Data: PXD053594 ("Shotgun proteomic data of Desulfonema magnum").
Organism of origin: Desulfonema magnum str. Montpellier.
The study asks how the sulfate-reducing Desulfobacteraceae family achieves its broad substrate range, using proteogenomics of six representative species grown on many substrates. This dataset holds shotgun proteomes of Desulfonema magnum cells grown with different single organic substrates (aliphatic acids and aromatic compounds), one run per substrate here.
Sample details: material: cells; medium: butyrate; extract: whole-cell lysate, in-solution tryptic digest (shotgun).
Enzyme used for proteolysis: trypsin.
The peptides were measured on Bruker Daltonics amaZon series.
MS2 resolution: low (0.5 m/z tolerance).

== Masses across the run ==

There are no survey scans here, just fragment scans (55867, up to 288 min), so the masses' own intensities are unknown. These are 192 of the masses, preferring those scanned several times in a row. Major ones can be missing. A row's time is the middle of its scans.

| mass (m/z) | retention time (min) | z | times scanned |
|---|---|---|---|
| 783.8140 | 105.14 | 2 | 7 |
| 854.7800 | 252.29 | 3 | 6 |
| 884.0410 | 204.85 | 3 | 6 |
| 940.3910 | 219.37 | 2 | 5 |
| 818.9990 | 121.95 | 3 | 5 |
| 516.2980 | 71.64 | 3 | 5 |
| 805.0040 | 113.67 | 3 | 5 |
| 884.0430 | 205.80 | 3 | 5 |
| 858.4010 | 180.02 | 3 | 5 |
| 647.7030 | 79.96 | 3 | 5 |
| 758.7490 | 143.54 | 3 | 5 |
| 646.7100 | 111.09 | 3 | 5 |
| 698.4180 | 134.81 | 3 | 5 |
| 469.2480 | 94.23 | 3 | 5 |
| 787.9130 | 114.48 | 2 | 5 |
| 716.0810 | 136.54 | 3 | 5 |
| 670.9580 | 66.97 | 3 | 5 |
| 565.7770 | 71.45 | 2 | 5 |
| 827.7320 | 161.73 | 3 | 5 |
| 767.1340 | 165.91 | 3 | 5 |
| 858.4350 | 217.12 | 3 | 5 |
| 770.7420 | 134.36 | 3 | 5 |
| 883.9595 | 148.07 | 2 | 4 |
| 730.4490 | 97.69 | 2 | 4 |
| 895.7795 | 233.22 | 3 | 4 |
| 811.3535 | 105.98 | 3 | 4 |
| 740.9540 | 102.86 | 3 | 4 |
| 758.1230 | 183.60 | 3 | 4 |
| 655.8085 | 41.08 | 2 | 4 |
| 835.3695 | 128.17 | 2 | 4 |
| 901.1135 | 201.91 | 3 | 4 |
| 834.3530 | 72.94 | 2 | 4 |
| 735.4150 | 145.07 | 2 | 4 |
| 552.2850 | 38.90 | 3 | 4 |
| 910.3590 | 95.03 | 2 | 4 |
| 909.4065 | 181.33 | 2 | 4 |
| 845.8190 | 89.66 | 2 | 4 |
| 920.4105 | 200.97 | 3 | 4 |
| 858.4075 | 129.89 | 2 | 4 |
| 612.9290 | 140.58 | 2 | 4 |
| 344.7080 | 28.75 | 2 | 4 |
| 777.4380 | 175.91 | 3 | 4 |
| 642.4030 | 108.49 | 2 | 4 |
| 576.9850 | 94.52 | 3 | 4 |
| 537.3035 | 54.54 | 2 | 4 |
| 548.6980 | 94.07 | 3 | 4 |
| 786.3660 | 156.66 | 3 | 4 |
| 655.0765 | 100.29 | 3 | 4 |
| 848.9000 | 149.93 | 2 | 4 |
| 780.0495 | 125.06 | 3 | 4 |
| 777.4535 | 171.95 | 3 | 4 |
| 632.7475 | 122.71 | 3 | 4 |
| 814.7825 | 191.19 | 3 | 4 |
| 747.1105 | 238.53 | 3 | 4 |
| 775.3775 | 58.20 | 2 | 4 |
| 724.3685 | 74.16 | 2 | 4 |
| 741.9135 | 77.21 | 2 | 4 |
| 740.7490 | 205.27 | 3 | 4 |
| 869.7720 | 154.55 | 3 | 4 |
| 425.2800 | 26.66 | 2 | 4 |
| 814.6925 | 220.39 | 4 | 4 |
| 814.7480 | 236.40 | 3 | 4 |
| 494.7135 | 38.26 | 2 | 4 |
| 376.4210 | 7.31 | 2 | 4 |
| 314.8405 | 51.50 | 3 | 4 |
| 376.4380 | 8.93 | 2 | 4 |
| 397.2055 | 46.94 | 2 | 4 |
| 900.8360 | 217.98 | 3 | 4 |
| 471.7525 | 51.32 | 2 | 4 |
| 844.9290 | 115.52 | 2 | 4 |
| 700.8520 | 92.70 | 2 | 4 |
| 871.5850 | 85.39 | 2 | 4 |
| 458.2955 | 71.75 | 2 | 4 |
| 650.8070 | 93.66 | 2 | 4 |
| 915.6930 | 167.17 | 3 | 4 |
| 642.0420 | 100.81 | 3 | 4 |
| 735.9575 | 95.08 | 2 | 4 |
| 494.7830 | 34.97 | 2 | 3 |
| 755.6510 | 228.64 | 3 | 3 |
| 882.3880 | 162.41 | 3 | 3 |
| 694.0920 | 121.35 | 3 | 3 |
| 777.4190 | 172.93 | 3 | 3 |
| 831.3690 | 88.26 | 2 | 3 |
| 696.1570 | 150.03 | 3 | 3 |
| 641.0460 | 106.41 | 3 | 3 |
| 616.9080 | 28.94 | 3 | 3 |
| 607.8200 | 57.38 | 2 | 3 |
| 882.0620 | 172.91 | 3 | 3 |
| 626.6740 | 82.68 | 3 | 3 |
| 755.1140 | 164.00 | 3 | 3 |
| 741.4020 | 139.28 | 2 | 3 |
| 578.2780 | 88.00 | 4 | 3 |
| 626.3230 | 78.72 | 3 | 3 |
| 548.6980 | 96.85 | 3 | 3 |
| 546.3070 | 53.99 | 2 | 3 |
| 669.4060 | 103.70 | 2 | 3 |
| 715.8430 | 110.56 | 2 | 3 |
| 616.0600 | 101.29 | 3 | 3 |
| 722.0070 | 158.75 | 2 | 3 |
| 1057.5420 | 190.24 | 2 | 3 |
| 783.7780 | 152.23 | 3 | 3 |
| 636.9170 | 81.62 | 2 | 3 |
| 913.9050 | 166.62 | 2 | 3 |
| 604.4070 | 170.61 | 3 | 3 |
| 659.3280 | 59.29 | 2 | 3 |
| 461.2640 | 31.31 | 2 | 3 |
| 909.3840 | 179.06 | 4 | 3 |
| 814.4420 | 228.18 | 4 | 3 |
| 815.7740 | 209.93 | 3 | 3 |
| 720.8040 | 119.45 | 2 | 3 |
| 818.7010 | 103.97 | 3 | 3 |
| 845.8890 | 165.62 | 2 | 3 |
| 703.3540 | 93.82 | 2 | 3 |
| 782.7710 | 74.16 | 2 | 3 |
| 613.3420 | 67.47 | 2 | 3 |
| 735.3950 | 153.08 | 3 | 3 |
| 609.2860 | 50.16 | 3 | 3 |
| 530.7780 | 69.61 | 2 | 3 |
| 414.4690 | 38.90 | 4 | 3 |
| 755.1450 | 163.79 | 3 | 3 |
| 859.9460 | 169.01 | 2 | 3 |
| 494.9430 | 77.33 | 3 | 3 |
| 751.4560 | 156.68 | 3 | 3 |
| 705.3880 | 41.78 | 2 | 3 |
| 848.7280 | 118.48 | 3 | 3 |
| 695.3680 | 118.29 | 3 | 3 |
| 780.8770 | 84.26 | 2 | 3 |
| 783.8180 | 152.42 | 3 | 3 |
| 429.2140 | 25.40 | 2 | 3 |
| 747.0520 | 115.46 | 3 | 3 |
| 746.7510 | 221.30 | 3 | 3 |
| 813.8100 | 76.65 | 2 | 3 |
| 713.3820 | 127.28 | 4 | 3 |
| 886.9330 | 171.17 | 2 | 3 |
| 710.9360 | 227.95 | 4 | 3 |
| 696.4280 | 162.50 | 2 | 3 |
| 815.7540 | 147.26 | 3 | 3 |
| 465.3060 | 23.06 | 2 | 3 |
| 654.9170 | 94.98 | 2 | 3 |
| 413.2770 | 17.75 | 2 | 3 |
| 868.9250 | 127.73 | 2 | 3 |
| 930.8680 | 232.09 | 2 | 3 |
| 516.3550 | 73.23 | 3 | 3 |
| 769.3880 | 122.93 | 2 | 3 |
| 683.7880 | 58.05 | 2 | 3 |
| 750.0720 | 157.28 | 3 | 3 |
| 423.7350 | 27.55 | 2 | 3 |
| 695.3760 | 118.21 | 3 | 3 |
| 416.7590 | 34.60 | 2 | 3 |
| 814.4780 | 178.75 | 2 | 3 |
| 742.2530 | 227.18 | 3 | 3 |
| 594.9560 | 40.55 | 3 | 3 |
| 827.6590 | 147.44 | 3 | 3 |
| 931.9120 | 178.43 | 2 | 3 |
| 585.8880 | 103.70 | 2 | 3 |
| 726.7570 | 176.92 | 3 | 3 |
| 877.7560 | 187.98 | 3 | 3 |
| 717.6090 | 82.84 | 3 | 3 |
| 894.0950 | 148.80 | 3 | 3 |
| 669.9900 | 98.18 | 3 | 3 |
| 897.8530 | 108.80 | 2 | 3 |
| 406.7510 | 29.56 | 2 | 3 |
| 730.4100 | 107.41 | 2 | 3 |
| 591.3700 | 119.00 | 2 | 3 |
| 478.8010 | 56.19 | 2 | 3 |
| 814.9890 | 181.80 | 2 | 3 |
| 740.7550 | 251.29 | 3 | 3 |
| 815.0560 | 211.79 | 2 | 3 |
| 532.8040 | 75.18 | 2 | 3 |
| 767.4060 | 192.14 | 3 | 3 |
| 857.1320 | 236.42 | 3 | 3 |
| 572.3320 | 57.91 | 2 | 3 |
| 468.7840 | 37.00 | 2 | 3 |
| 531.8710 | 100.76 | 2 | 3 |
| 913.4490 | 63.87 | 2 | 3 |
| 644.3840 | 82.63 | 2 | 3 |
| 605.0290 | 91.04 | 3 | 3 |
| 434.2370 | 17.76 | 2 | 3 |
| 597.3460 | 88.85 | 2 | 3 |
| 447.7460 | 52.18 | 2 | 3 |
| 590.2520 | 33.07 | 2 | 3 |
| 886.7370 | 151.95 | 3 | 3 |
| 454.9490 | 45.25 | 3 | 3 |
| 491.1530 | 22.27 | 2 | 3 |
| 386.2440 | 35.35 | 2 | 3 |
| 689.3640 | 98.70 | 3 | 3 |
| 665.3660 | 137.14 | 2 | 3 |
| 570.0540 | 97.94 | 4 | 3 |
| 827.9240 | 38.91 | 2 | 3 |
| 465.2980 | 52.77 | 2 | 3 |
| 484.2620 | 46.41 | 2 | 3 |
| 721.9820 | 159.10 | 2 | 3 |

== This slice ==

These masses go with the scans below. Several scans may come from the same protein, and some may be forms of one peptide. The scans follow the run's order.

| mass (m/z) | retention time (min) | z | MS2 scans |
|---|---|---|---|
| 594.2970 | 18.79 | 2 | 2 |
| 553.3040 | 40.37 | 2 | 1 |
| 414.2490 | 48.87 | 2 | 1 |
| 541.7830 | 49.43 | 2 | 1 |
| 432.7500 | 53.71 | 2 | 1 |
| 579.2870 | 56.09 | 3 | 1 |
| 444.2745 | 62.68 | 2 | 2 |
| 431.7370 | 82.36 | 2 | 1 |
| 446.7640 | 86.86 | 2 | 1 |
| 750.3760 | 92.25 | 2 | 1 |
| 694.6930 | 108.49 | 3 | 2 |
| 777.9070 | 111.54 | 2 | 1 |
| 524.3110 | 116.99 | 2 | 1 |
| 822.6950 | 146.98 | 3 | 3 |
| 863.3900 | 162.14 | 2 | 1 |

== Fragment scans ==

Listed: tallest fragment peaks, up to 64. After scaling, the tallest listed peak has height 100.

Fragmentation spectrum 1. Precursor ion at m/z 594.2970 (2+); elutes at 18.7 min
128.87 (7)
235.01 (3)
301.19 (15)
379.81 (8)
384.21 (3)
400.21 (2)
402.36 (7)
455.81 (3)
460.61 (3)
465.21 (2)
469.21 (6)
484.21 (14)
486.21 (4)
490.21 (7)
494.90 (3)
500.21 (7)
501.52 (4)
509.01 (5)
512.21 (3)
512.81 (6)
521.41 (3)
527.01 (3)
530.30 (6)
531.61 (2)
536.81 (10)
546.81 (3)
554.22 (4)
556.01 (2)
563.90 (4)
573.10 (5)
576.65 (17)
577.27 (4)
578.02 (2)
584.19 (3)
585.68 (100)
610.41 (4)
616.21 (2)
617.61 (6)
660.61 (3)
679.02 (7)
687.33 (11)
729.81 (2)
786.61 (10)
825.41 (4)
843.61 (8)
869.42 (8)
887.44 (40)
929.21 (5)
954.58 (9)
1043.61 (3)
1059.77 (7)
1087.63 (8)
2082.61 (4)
Proposed peptide: NRETGEVTPGK (99%)
From: alcohol dehydrogenase (had, A0A975GQ62)
Assigned peaks:
585.68  p-H2O++
887.44  b8
301.19  y3
484.21  b4-NH3
687.33  b6 or y7
869.42  b8-H2O
402.36  y4
530.30  a5
521.41  b10++
384.21  y4-H2O
400.21  b3

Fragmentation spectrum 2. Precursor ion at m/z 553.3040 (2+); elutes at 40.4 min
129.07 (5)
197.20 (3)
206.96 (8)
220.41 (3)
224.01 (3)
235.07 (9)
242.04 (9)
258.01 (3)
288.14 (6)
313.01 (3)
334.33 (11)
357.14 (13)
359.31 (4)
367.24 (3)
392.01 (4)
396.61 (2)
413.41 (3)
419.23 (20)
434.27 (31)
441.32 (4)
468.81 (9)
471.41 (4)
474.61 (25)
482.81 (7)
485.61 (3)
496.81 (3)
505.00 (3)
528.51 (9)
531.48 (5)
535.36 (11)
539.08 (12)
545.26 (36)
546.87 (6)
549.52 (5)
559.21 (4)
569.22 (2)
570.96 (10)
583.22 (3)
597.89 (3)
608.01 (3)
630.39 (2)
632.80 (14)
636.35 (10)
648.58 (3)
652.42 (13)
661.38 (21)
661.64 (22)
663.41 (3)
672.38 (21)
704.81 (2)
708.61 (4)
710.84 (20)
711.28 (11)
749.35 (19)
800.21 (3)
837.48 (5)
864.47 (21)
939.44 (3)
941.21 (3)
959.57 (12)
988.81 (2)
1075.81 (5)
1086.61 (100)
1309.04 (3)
Proposed peptide: KLDLSDSTVK (90%)
From: 4-hydroxybenzoyl-CoA reductase, beta subunit (hcrB, A0A975BX01)
Assigned peaks:
545.26  p-NH3++
434.27  y4
864.47  y8
672.38  b6
749.35  y7
357.14  b3
959.57  b9
636.35  y6
242.04  b2
129.07  y1-H2O

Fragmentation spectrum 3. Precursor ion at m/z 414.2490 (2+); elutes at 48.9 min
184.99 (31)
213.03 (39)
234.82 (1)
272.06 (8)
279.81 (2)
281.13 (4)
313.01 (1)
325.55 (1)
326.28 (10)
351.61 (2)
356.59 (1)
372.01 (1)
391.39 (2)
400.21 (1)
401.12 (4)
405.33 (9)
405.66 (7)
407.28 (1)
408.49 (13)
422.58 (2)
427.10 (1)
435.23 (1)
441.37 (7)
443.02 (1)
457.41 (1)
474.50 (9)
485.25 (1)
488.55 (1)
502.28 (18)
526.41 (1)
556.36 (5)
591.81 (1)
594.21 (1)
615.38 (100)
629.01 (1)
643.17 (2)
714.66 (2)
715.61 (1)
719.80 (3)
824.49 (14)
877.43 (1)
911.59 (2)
Proposed peptide: IVITEPR (99%)
From: AMP-binding enzyme (dnm_063620, A0A975BRD5)
Assigned peaks:
615.38  y5
213.03  b2
184.99  a2
502.28  y4
326.28  b3
405.33  p-H2O++
272.06  y2
556.36  b5
401.12  y3

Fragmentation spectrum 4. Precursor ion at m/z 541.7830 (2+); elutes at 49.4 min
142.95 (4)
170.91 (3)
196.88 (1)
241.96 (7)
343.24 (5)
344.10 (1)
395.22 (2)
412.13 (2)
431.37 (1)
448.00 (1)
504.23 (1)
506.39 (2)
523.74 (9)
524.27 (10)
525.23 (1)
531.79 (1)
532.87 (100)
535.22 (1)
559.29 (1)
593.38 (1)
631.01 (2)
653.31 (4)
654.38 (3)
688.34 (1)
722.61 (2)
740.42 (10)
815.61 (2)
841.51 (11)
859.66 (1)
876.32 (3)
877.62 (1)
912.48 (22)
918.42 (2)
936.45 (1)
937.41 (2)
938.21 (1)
Proposed peptide: GLATSEETFK (99%)
From: 3-hydroxybutyryl-CoA dehydrogenase (hbd2, A0A975BPP4)
Assigned peaks:
532.87  p-H2O++
912.48  y8
841.51  y7
740.42  y6
524.27  y4
343.24  b4
653.31  y5
395.22  y3
559.29  b6
936.45  b9
525.23  y4 iso1
688.34  b7

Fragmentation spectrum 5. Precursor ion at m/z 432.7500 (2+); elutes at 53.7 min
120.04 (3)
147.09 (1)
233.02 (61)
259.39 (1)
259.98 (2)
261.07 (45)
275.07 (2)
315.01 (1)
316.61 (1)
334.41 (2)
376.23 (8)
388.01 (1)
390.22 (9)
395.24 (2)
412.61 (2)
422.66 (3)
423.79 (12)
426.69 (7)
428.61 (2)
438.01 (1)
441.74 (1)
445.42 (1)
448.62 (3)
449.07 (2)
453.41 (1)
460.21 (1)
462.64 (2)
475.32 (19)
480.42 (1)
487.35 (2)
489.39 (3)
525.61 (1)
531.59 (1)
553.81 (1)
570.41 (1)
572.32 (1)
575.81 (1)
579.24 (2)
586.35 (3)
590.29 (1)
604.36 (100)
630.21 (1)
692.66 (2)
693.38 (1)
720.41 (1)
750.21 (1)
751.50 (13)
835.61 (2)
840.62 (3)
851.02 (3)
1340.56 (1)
Proposed peptide: IFEVTGAK (99%)
From: alcohol dehydrogenase (had, A0A975GQ62)
Assigned peaks:
604.36  y6
233.02  a2
261.07  b2
475.32  y5
751.50  y7
423.79  p-H2O++
390.22  b3
120.04  immonium F
489.39  b4
586.35  y6-H2O
275.07  y3
590.29  b5
147.09  y1

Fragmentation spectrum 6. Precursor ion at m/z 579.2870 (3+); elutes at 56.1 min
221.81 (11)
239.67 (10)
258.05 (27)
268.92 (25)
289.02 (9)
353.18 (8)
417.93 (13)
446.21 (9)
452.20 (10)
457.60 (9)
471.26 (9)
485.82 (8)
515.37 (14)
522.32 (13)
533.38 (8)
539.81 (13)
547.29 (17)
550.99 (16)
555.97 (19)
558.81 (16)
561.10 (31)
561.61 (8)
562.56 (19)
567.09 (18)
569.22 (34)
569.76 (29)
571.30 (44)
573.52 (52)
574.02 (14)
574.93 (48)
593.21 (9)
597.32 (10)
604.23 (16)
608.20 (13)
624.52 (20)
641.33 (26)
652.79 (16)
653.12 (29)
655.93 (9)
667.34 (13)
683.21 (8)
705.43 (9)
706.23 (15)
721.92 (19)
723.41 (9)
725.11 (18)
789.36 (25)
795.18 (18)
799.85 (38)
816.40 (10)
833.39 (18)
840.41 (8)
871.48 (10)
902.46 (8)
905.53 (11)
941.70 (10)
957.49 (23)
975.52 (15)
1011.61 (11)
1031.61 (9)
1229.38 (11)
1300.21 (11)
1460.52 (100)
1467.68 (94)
Proposed peptide: HMYPEMIETAKEEK (99%)
From: Rubrerythrin domain-containing protein (dnm_009940, A0A975GKX8)
Assigned peaks:
1460.52  b12
1467.68  y12
573.52  p-H2O+++
799.85  y13++
653.12  y11++
258.05  y2-H2O
789.36  b6
268.92  b2
721.92  b12-H2O++
567.09  b9++
795.18  b13++
604.23  y5
417.93  y7++
539.81  y9++
705.43  y6
593.21  b10-H2O++
533.38  y4
902.46  b7
353.18  y6++

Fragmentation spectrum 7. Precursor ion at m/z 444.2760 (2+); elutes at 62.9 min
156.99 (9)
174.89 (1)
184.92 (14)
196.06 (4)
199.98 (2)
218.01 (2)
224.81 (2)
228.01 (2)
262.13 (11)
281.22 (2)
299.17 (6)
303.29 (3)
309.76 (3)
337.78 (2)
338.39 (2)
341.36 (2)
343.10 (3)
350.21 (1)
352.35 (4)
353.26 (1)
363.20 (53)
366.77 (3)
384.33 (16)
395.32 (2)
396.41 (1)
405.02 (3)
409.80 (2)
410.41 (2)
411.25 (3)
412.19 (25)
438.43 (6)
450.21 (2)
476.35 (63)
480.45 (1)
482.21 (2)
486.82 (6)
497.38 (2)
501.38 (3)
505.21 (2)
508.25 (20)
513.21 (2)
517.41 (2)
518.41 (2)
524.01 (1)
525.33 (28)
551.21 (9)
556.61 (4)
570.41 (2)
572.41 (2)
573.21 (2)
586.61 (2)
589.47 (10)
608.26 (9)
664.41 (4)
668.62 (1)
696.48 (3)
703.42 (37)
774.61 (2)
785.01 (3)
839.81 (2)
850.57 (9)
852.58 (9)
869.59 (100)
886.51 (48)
Proposed peptide: LANLLTSR (99%)
From: AMP-binding enzyme (dnm_063620, A0A975BRD5)
Assigned peaks:
476.35  y4
363.20  y3
703.42  y6
525.33  b5
412.19  b4
508.25  b5-NH3
384.33  a4
262.13  y2
589.47  y5
156.99  a2 or y1-H2O
608.26  b6-H2O
299.17  b3
352.35  y6++
696.48  b7-NH3
497.38  a5

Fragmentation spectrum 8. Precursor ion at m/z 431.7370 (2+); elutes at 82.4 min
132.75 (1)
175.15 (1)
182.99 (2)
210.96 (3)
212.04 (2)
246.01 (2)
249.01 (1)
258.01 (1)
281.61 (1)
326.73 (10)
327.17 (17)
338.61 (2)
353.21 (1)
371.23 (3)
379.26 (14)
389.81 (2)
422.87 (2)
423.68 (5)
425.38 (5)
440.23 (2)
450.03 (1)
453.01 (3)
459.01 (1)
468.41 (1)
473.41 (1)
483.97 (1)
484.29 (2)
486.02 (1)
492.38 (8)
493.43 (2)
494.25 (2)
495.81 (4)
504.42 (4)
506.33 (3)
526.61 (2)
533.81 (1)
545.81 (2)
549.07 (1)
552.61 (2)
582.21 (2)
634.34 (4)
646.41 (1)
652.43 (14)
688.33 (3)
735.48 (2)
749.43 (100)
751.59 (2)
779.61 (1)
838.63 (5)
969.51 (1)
Proposed peptide: LPC[Carbamidomethyl]IGFR (99%)
From: 4Fe-4S dicluster domain-containing protein (dnm_036620, A0A975GP77)
Assigned peaks:
749.43  y6
327.17  y5++
652.43  y5
379.26  y3
492.38  y4
634.34  y5-H2O
371.23  b3
688.33  b6
422.87  p-H2O++
493.43  y4 iso1

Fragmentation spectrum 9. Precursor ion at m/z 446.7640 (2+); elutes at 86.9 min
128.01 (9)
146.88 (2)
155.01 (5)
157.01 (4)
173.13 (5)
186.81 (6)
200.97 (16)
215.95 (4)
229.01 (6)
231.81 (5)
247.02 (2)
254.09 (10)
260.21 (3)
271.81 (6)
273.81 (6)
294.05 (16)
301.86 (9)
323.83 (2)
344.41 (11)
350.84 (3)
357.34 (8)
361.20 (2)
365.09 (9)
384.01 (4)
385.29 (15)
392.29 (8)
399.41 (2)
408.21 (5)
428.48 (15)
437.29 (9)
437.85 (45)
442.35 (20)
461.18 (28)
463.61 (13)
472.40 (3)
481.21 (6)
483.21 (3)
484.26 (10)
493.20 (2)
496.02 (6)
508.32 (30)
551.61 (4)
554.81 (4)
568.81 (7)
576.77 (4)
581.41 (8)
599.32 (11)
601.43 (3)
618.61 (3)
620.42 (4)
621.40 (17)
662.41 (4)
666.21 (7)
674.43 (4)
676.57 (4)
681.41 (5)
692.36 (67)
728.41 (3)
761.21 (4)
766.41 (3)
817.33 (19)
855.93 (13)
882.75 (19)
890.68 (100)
Proposed peptide: LSALVDFK (99%)
From: Tetrapyrrole methylase (dnm_086630, A0A975GSZ6)
Assigned peaks:
692.36  y6
437.85  p-H2O++
508.32  y4
621.40  y5
200.97  b2
294.05  y2
385.29  b4
599.32  b6
254.09  b3-H2O
484.26  b5
581.41  b6-H2O
392.29  y3-NH3
173.13  a2
674.43  y6-H2O
728.41  b7-H2O

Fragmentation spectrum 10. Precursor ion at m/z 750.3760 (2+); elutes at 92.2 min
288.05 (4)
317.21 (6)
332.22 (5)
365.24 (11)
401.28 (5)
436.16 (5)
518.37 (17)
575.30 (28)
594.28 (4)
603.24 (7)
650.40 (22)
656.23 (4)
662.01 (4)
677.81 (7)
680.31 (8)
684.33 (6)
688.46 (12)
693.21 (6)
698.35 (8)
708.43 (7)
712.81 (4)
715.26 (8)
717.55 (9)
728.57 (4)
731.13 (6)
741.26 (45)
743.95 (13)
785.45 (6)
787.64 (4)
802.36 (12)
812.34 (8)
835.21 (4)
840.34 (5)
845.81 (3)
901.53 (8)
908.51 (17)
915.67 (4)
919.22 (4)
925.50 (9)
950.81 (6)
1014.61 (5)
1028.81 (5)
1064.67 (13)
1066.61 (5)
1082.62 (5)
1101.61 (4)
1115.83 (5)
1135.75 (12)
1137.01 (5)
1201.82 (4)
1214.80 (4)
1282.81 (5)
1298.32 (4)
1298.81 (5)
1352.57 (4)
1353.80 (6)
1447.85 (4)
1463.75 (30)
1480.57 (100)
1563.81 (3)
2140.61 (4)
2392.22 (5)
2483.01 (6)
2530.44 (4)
Proposed peptide: NSYADFNLGSVNAK (99%)
From: Alginate export domain-containing protein (dnm_084070, A0A975BV65)
Assigned peaks:
741.26  p-H2O++
575.30  y6
518.37  y5
908.51  b8-NH3
1064.67  y10
1135.75  y11
688.46  y7
802.36  y8
365.24  b3
925.50  b8
812.34  b7
698.35  b6
680.31  b6-H2O
1353.80  b13
785.45  y8-NH3
436.16  b4
1298.81  y12
332.22  y3
1282.81  b12

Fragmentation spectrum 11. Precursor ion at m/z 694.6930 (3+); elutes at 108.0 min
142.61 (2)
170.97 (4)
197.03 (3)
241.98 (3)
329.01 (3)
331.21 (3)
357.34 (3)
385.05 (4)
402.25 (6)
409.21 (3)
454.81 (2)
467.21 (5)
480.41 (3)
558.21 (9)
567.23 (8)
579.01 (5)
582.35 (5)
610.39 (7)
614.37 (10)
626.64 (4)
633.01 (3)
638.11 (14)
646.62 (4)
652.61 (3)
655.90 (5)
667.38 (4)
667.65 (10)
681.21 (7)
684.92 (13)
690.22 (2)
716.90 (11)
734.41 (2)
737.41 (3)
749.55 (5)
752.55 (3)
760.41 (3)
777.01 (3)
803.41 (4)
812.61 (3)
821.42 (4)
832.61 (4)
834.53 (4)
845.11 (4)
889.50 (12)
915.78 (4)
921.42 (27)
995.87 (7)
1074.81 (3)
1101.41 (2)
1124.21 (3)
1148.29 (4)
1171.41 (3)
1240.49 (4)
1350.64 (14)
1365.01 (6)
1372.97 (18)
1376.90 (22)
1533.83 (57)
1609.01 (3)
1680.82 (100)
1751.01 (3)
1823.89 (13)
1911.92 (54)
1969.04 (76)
Proposed peptide: IGAC[Carbamidomethyl]FTVAEITESEEIGKK (99%)
From: 4-hydroxybenzoyl-CoA reductase, beta subunit (hcrB, A0A975BX01)
Assigned peaks:
1680.82  y15
1969.04  y18
1533.83  y14
1911.92  y17
921.42  y16++
638.11  y17+++ or b12-H2O++
1823.89  y16-NH3
716.90  y13++
667.65  y12++
614.37  y16+++
558.21  y10-H2O++
567.23  y10++
402.25  b4
749.55  b7
582.35  b11++
1751.01  b16

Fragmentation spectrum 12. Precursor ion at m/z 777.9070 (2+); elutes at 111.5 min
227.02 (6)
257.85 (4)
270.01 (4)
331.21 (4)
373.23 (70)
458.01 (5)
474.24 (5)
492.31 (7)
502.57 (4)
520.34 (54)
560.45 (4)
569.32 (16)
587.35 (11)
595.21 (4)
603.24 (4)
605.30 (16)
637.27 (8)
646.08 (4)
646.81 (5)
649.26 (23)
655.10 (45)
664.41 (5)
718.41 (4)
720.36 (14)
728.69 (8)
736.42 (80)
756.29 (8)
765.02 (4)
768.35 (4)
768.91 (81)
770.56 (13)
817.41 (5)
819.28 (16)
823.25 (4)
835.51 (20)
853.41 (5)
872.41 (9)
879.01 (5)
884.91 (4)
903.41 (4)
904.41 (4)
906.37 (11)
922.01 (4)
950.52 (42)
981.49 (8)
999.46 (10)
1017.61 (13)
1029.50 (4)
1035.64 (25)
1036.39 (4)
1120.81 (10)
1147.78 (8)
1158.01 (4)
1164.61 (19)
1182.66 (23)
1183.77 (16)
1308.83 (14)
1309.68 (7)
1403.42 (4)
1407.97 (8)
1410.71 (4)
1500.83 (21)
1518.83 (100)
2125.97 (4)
Proposed peptide: VFSTGIDVSEFPEK (99%)
From: Enoyl-CoA hydratase domain-containing protein 3, mitochondrial (dnm_035630, A0A975BKS0)
Assigned peaks:
768.91  p-H2O++
736.42  y6
373.23  y3
520.34  y4
655.10  y12++
950.52  y8
1035.64  b10
1182.66  b11
649.26  y5
835.51  y7
1164.61  b11-H2O
819.28  b8
1183.77  b11 iso1
605.30  b6
720.36  b7
1308.83  y12
1017.61  b10-H2O
587.35  b6-H2O
906.37  b9
1120.81  y10
728.69  y13++
492.31  b5
1309.68  y12 iso1
817.41  y7-H2O
474.24  b5-H2O
646.08  y12-H2O++
718.41  y6-H2O

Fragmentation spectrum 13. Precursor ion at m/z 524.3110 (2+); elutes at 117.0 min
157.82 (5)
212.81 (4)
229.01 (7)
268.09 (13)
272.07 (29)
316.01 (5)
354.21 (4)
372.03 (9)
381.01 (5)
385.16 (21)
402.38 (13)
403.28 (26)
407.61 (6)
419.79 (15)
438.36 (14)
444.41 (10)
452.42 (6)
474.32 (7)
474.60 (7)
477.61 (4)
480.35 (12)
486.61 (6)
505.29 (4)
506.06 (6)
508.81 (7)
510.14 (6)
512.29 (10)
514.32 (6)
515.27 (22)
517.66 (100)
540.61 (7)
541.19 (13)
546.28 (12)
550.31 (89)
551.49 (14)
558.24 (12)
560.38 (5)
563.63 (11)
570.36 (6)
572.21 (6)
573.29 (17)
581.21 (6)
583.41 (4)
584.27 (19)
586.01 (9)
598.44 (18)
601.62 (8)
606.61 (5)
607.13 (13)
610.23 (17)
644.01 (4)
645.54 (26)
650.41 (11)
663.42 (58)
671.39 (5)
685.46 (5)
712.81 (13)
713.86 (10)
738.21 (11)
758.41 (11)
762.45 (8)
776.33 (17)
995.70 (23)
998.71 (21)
Proposed peptide: ATLVIFMPR (98%)
From: Tetrapyrrole methylase (dnm_086630, A0A975GSZ6)
Assigned peaks:
550.31  y4
663.42  y5
272.07  y2
645.54  b6
403.28  y3
515.27  p-H2O++
385.16  b4 or y3-H2O
776.33  b7
438.36  y7++
551.49  y4 iso1
268.09  b3-H2O
480.35  b5-H2O
758.41  b7-H2O
762.45  y6

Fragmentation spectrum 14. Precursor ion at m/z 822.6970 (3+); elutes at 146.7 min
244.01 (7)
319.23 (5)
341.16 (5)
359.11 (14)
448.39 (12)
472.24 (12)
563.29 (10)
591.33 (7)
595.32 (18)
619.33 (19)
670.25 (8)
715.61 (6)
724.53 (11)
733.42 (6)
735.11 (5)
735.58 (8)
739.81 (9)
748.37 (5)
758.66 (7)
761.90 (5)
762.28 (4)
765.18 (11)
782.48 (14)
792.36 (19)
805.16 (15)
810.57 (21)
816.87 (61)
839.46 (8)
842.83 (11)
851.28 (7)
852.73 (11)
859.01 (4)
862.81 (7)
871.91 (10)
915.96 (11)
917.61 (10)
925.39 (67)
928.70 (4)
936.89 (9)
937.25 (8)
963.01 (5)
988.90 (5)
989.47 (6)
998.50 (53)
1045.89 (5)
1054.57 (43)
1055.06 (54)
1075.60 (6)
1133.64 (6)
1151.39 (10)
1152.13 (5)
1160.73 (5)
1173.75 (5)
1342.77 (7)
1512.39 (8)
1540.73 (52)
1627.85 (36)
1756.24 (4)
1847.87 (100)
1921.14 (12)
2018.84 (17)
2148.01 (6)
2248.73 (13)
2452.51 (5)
Proposed peptide: DGWLFYTDEVDKASDEFETAK (99%)
From: AMP-binding enzyme (dnm_063620, A0A975BRD5)
Assigned peaks:
1847.87  y16
816.87  p-H2O+++
998.50  b8
1540.73  b13
1054.57  y18++
1627.85  b14
619.33  b5
792.36  y14++
595.32  y5
2018.84  b17
782.48  b6
359.11  b3
2248.73  b19
448.39  y4
472.24  b4
724.53  y6
842.83  y15++
871.91  b15++
563.29  y10++
1151.39  b20-H2O++
936.89  b16++
670.25  y12++
839.46  y7
735.58  b12++
862.81  b15-H2O++
591.33  a5
2148.01  b18
341.16  b3-H2O
761.90  b13-H2O++
319.23  y3
988.90  y17-H2O++
735.11  y13++
1160.73  b20++

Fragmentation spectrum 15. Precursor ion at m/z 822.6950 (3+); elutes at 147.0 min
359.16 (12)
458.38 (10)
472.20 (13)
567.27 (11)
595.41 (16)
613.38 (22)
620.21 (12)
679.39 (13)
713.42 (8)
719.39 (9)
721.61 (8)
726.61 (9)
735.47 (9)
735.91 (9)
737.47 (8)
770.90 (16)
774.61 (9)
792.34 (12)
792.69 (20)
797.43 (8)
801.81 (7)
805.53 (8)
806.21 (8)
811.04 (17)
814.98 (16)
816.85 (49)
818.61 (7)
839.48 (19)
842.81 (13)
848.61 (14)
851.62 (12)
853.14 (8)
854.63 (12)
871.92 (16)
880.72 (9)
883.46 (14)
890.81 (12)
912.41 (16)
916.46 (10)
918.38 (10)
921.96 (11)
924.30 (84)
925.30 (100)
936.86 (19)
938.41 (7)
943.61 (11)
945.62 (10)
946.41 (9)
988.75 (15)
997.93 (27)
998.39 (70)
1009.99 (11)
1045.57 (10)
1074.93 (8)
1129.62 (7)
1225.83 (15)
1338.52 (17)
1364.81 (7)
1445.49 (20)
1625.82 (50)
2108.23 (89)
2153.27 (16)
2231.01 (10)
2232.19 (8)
The same precursor as scan 14 and at about the same time. Recurring here: that scan's b3, b4, b15++, b16++, y5, y7, y14++ and y15++.
Proposed peptide: DGWLFYTDEVDKASDEFETAK (99%)
From: AMP-binding enzyme (dnm_063620, A0A975BRD5)
Assigned peaks:
2108.23  y18
924.30  y16++
816.85  p-H2O+++
997.93  y17++
792.69  y14++
936.86  b16++
839.48  y7
871.92  b15++
595.41  y5
770.90  b13++
883.46  b7
472.20  b4
842.81  y15++
359.16  b3
1009.99  b17++
1045.57  y18-H2O++
2231.01  b19-H2O
805.53  b14-H2O++
2232.19  b19-H2O iso1
1074.93  b18++

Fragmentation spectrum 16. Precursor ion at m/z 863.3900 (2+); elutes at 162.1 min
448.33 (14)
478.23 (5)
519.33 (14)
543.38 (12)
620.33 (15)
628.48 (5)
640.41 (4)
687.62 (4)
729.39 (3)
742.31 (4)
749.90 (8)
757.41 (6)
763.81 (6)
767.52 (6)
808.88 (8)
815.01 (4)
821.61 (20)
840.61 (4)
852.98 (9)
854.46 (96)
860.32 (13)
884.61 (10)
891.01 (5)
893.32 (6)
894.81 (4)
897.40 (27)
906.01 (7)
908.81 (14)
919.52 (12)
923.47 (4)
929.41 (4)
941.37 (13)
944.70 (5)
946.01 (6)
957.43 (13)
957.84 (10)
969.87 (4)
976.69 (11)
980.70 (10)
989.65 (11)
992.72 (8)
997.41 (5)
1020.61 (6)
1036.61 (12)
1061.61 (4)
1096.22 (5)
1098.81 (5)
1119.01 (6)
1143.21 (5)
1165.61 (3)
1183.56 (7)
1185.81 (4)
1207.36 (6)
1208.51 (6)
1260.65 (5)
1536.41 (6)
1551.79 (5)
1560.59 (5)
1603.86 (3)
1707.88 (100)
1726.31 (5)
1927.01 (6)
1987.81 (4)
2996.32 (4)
Proposed peptide: NIEWWETFTAC[Carbamidomethyl]IR (99%)
From: AMP-binding enzyme (dnm_063620, A0A975BRD5)
Assigned peaks:
854.46  p-H2O++
620.33  y5
519.33  y4
448.33  y3
941.37  b7-H2O
543.38  b4
749.90  y11++
1183.56  y9
767.52  y6
1551.79  b12
1260.65  b10-H2O
997.41  y8
729.39  b5
1165.61  y9-H2O

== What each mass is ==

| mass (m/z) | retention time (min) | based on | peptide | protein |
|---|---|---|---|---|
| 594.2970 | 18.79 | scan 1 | NRETGEVTPGK | had |
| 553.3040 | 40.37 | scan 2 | KLDLSDSTVK | hcrB |
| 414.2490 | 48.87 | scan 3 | IVITEPR | AMP-binding enzyme (A0A975BRD5) |
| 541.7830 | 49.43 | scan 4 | GLATSEETFK | hbd2 |
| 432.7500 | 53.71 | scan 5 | IFEVTGAK | had |
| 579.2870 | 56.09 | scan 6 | HMYPEMIETAKEEK | Rubrerythrin domain-containing protein (A0A975GKX8) |
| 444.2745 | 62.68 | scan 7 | LANLLTSR | AMP-binding enzyme (A0A975BRD5) |
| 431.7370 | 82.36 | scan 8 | LPC[Carbamidomethyl]IGFR | 4Fe-4S dicluster domain-containing protein (A0A975GP77) |
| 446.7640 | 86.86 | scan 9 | LSALVDFK | Tetrapyrrole methylase (A0A975GSZ6) |
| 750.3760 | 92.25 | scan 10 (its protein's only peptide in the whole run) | NSYADFNLGSVNAK | Alginate export domain-containing protein (A0A975BV65) (rests on one peptide) |
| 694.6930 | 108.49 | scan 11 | IGAC[Carbamidomethyl]FTVAEITESEEIGKK | hcrB |
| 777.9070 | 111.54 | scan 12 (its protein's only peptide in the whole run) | VFSTGIDVSEFPEK | Enoyl-CoA hydratase domain-containing protein 3, mitochondrial (A0A975BKS0) (rests on one peptide) |
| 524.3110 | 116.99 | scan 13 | ATLVIFMPR | Tetrapyrrole methylase (A0A975GSZ6) |
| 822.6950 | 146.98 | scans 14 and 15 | DGWLFYTDEVDKASDEFETAK | AMP-binding enzyme (A0A975BRD5) |
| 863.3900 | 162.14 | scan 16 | NIEWWETFTAC[Carbamidomethyl]IR | AMP-binding enzyme (A0A975BRD5) |

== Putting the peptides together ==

- Scans 1 and 5: 2 peptides of alcohol dehydrogenase (had, A0A975GQ62). These scans cover residues 19-29 and 261-268 of its 367 residues.
- Scans 2 and 11: 2 peptides of 4-hydroxybenzoyl-CoA reductase, beta subunit (hcrB, A0A975BX01). These scans cover residues 62-90 of its 293 residues.
- Scans 3, 7, 14, 15 and 16: 4 peptides of AMP-binding enzyme (dnm_063620, A0A975BRD5). These scans cover residues 68-75, 90-102 and 155-182 of its 542 residues.
- Scans 9 and 13: 2 peptides of Tetrapyrrole methylase (dnm_086630, A0A975GSZ6). These scans cover residues 88-95 and 226-234 of its 565 residues.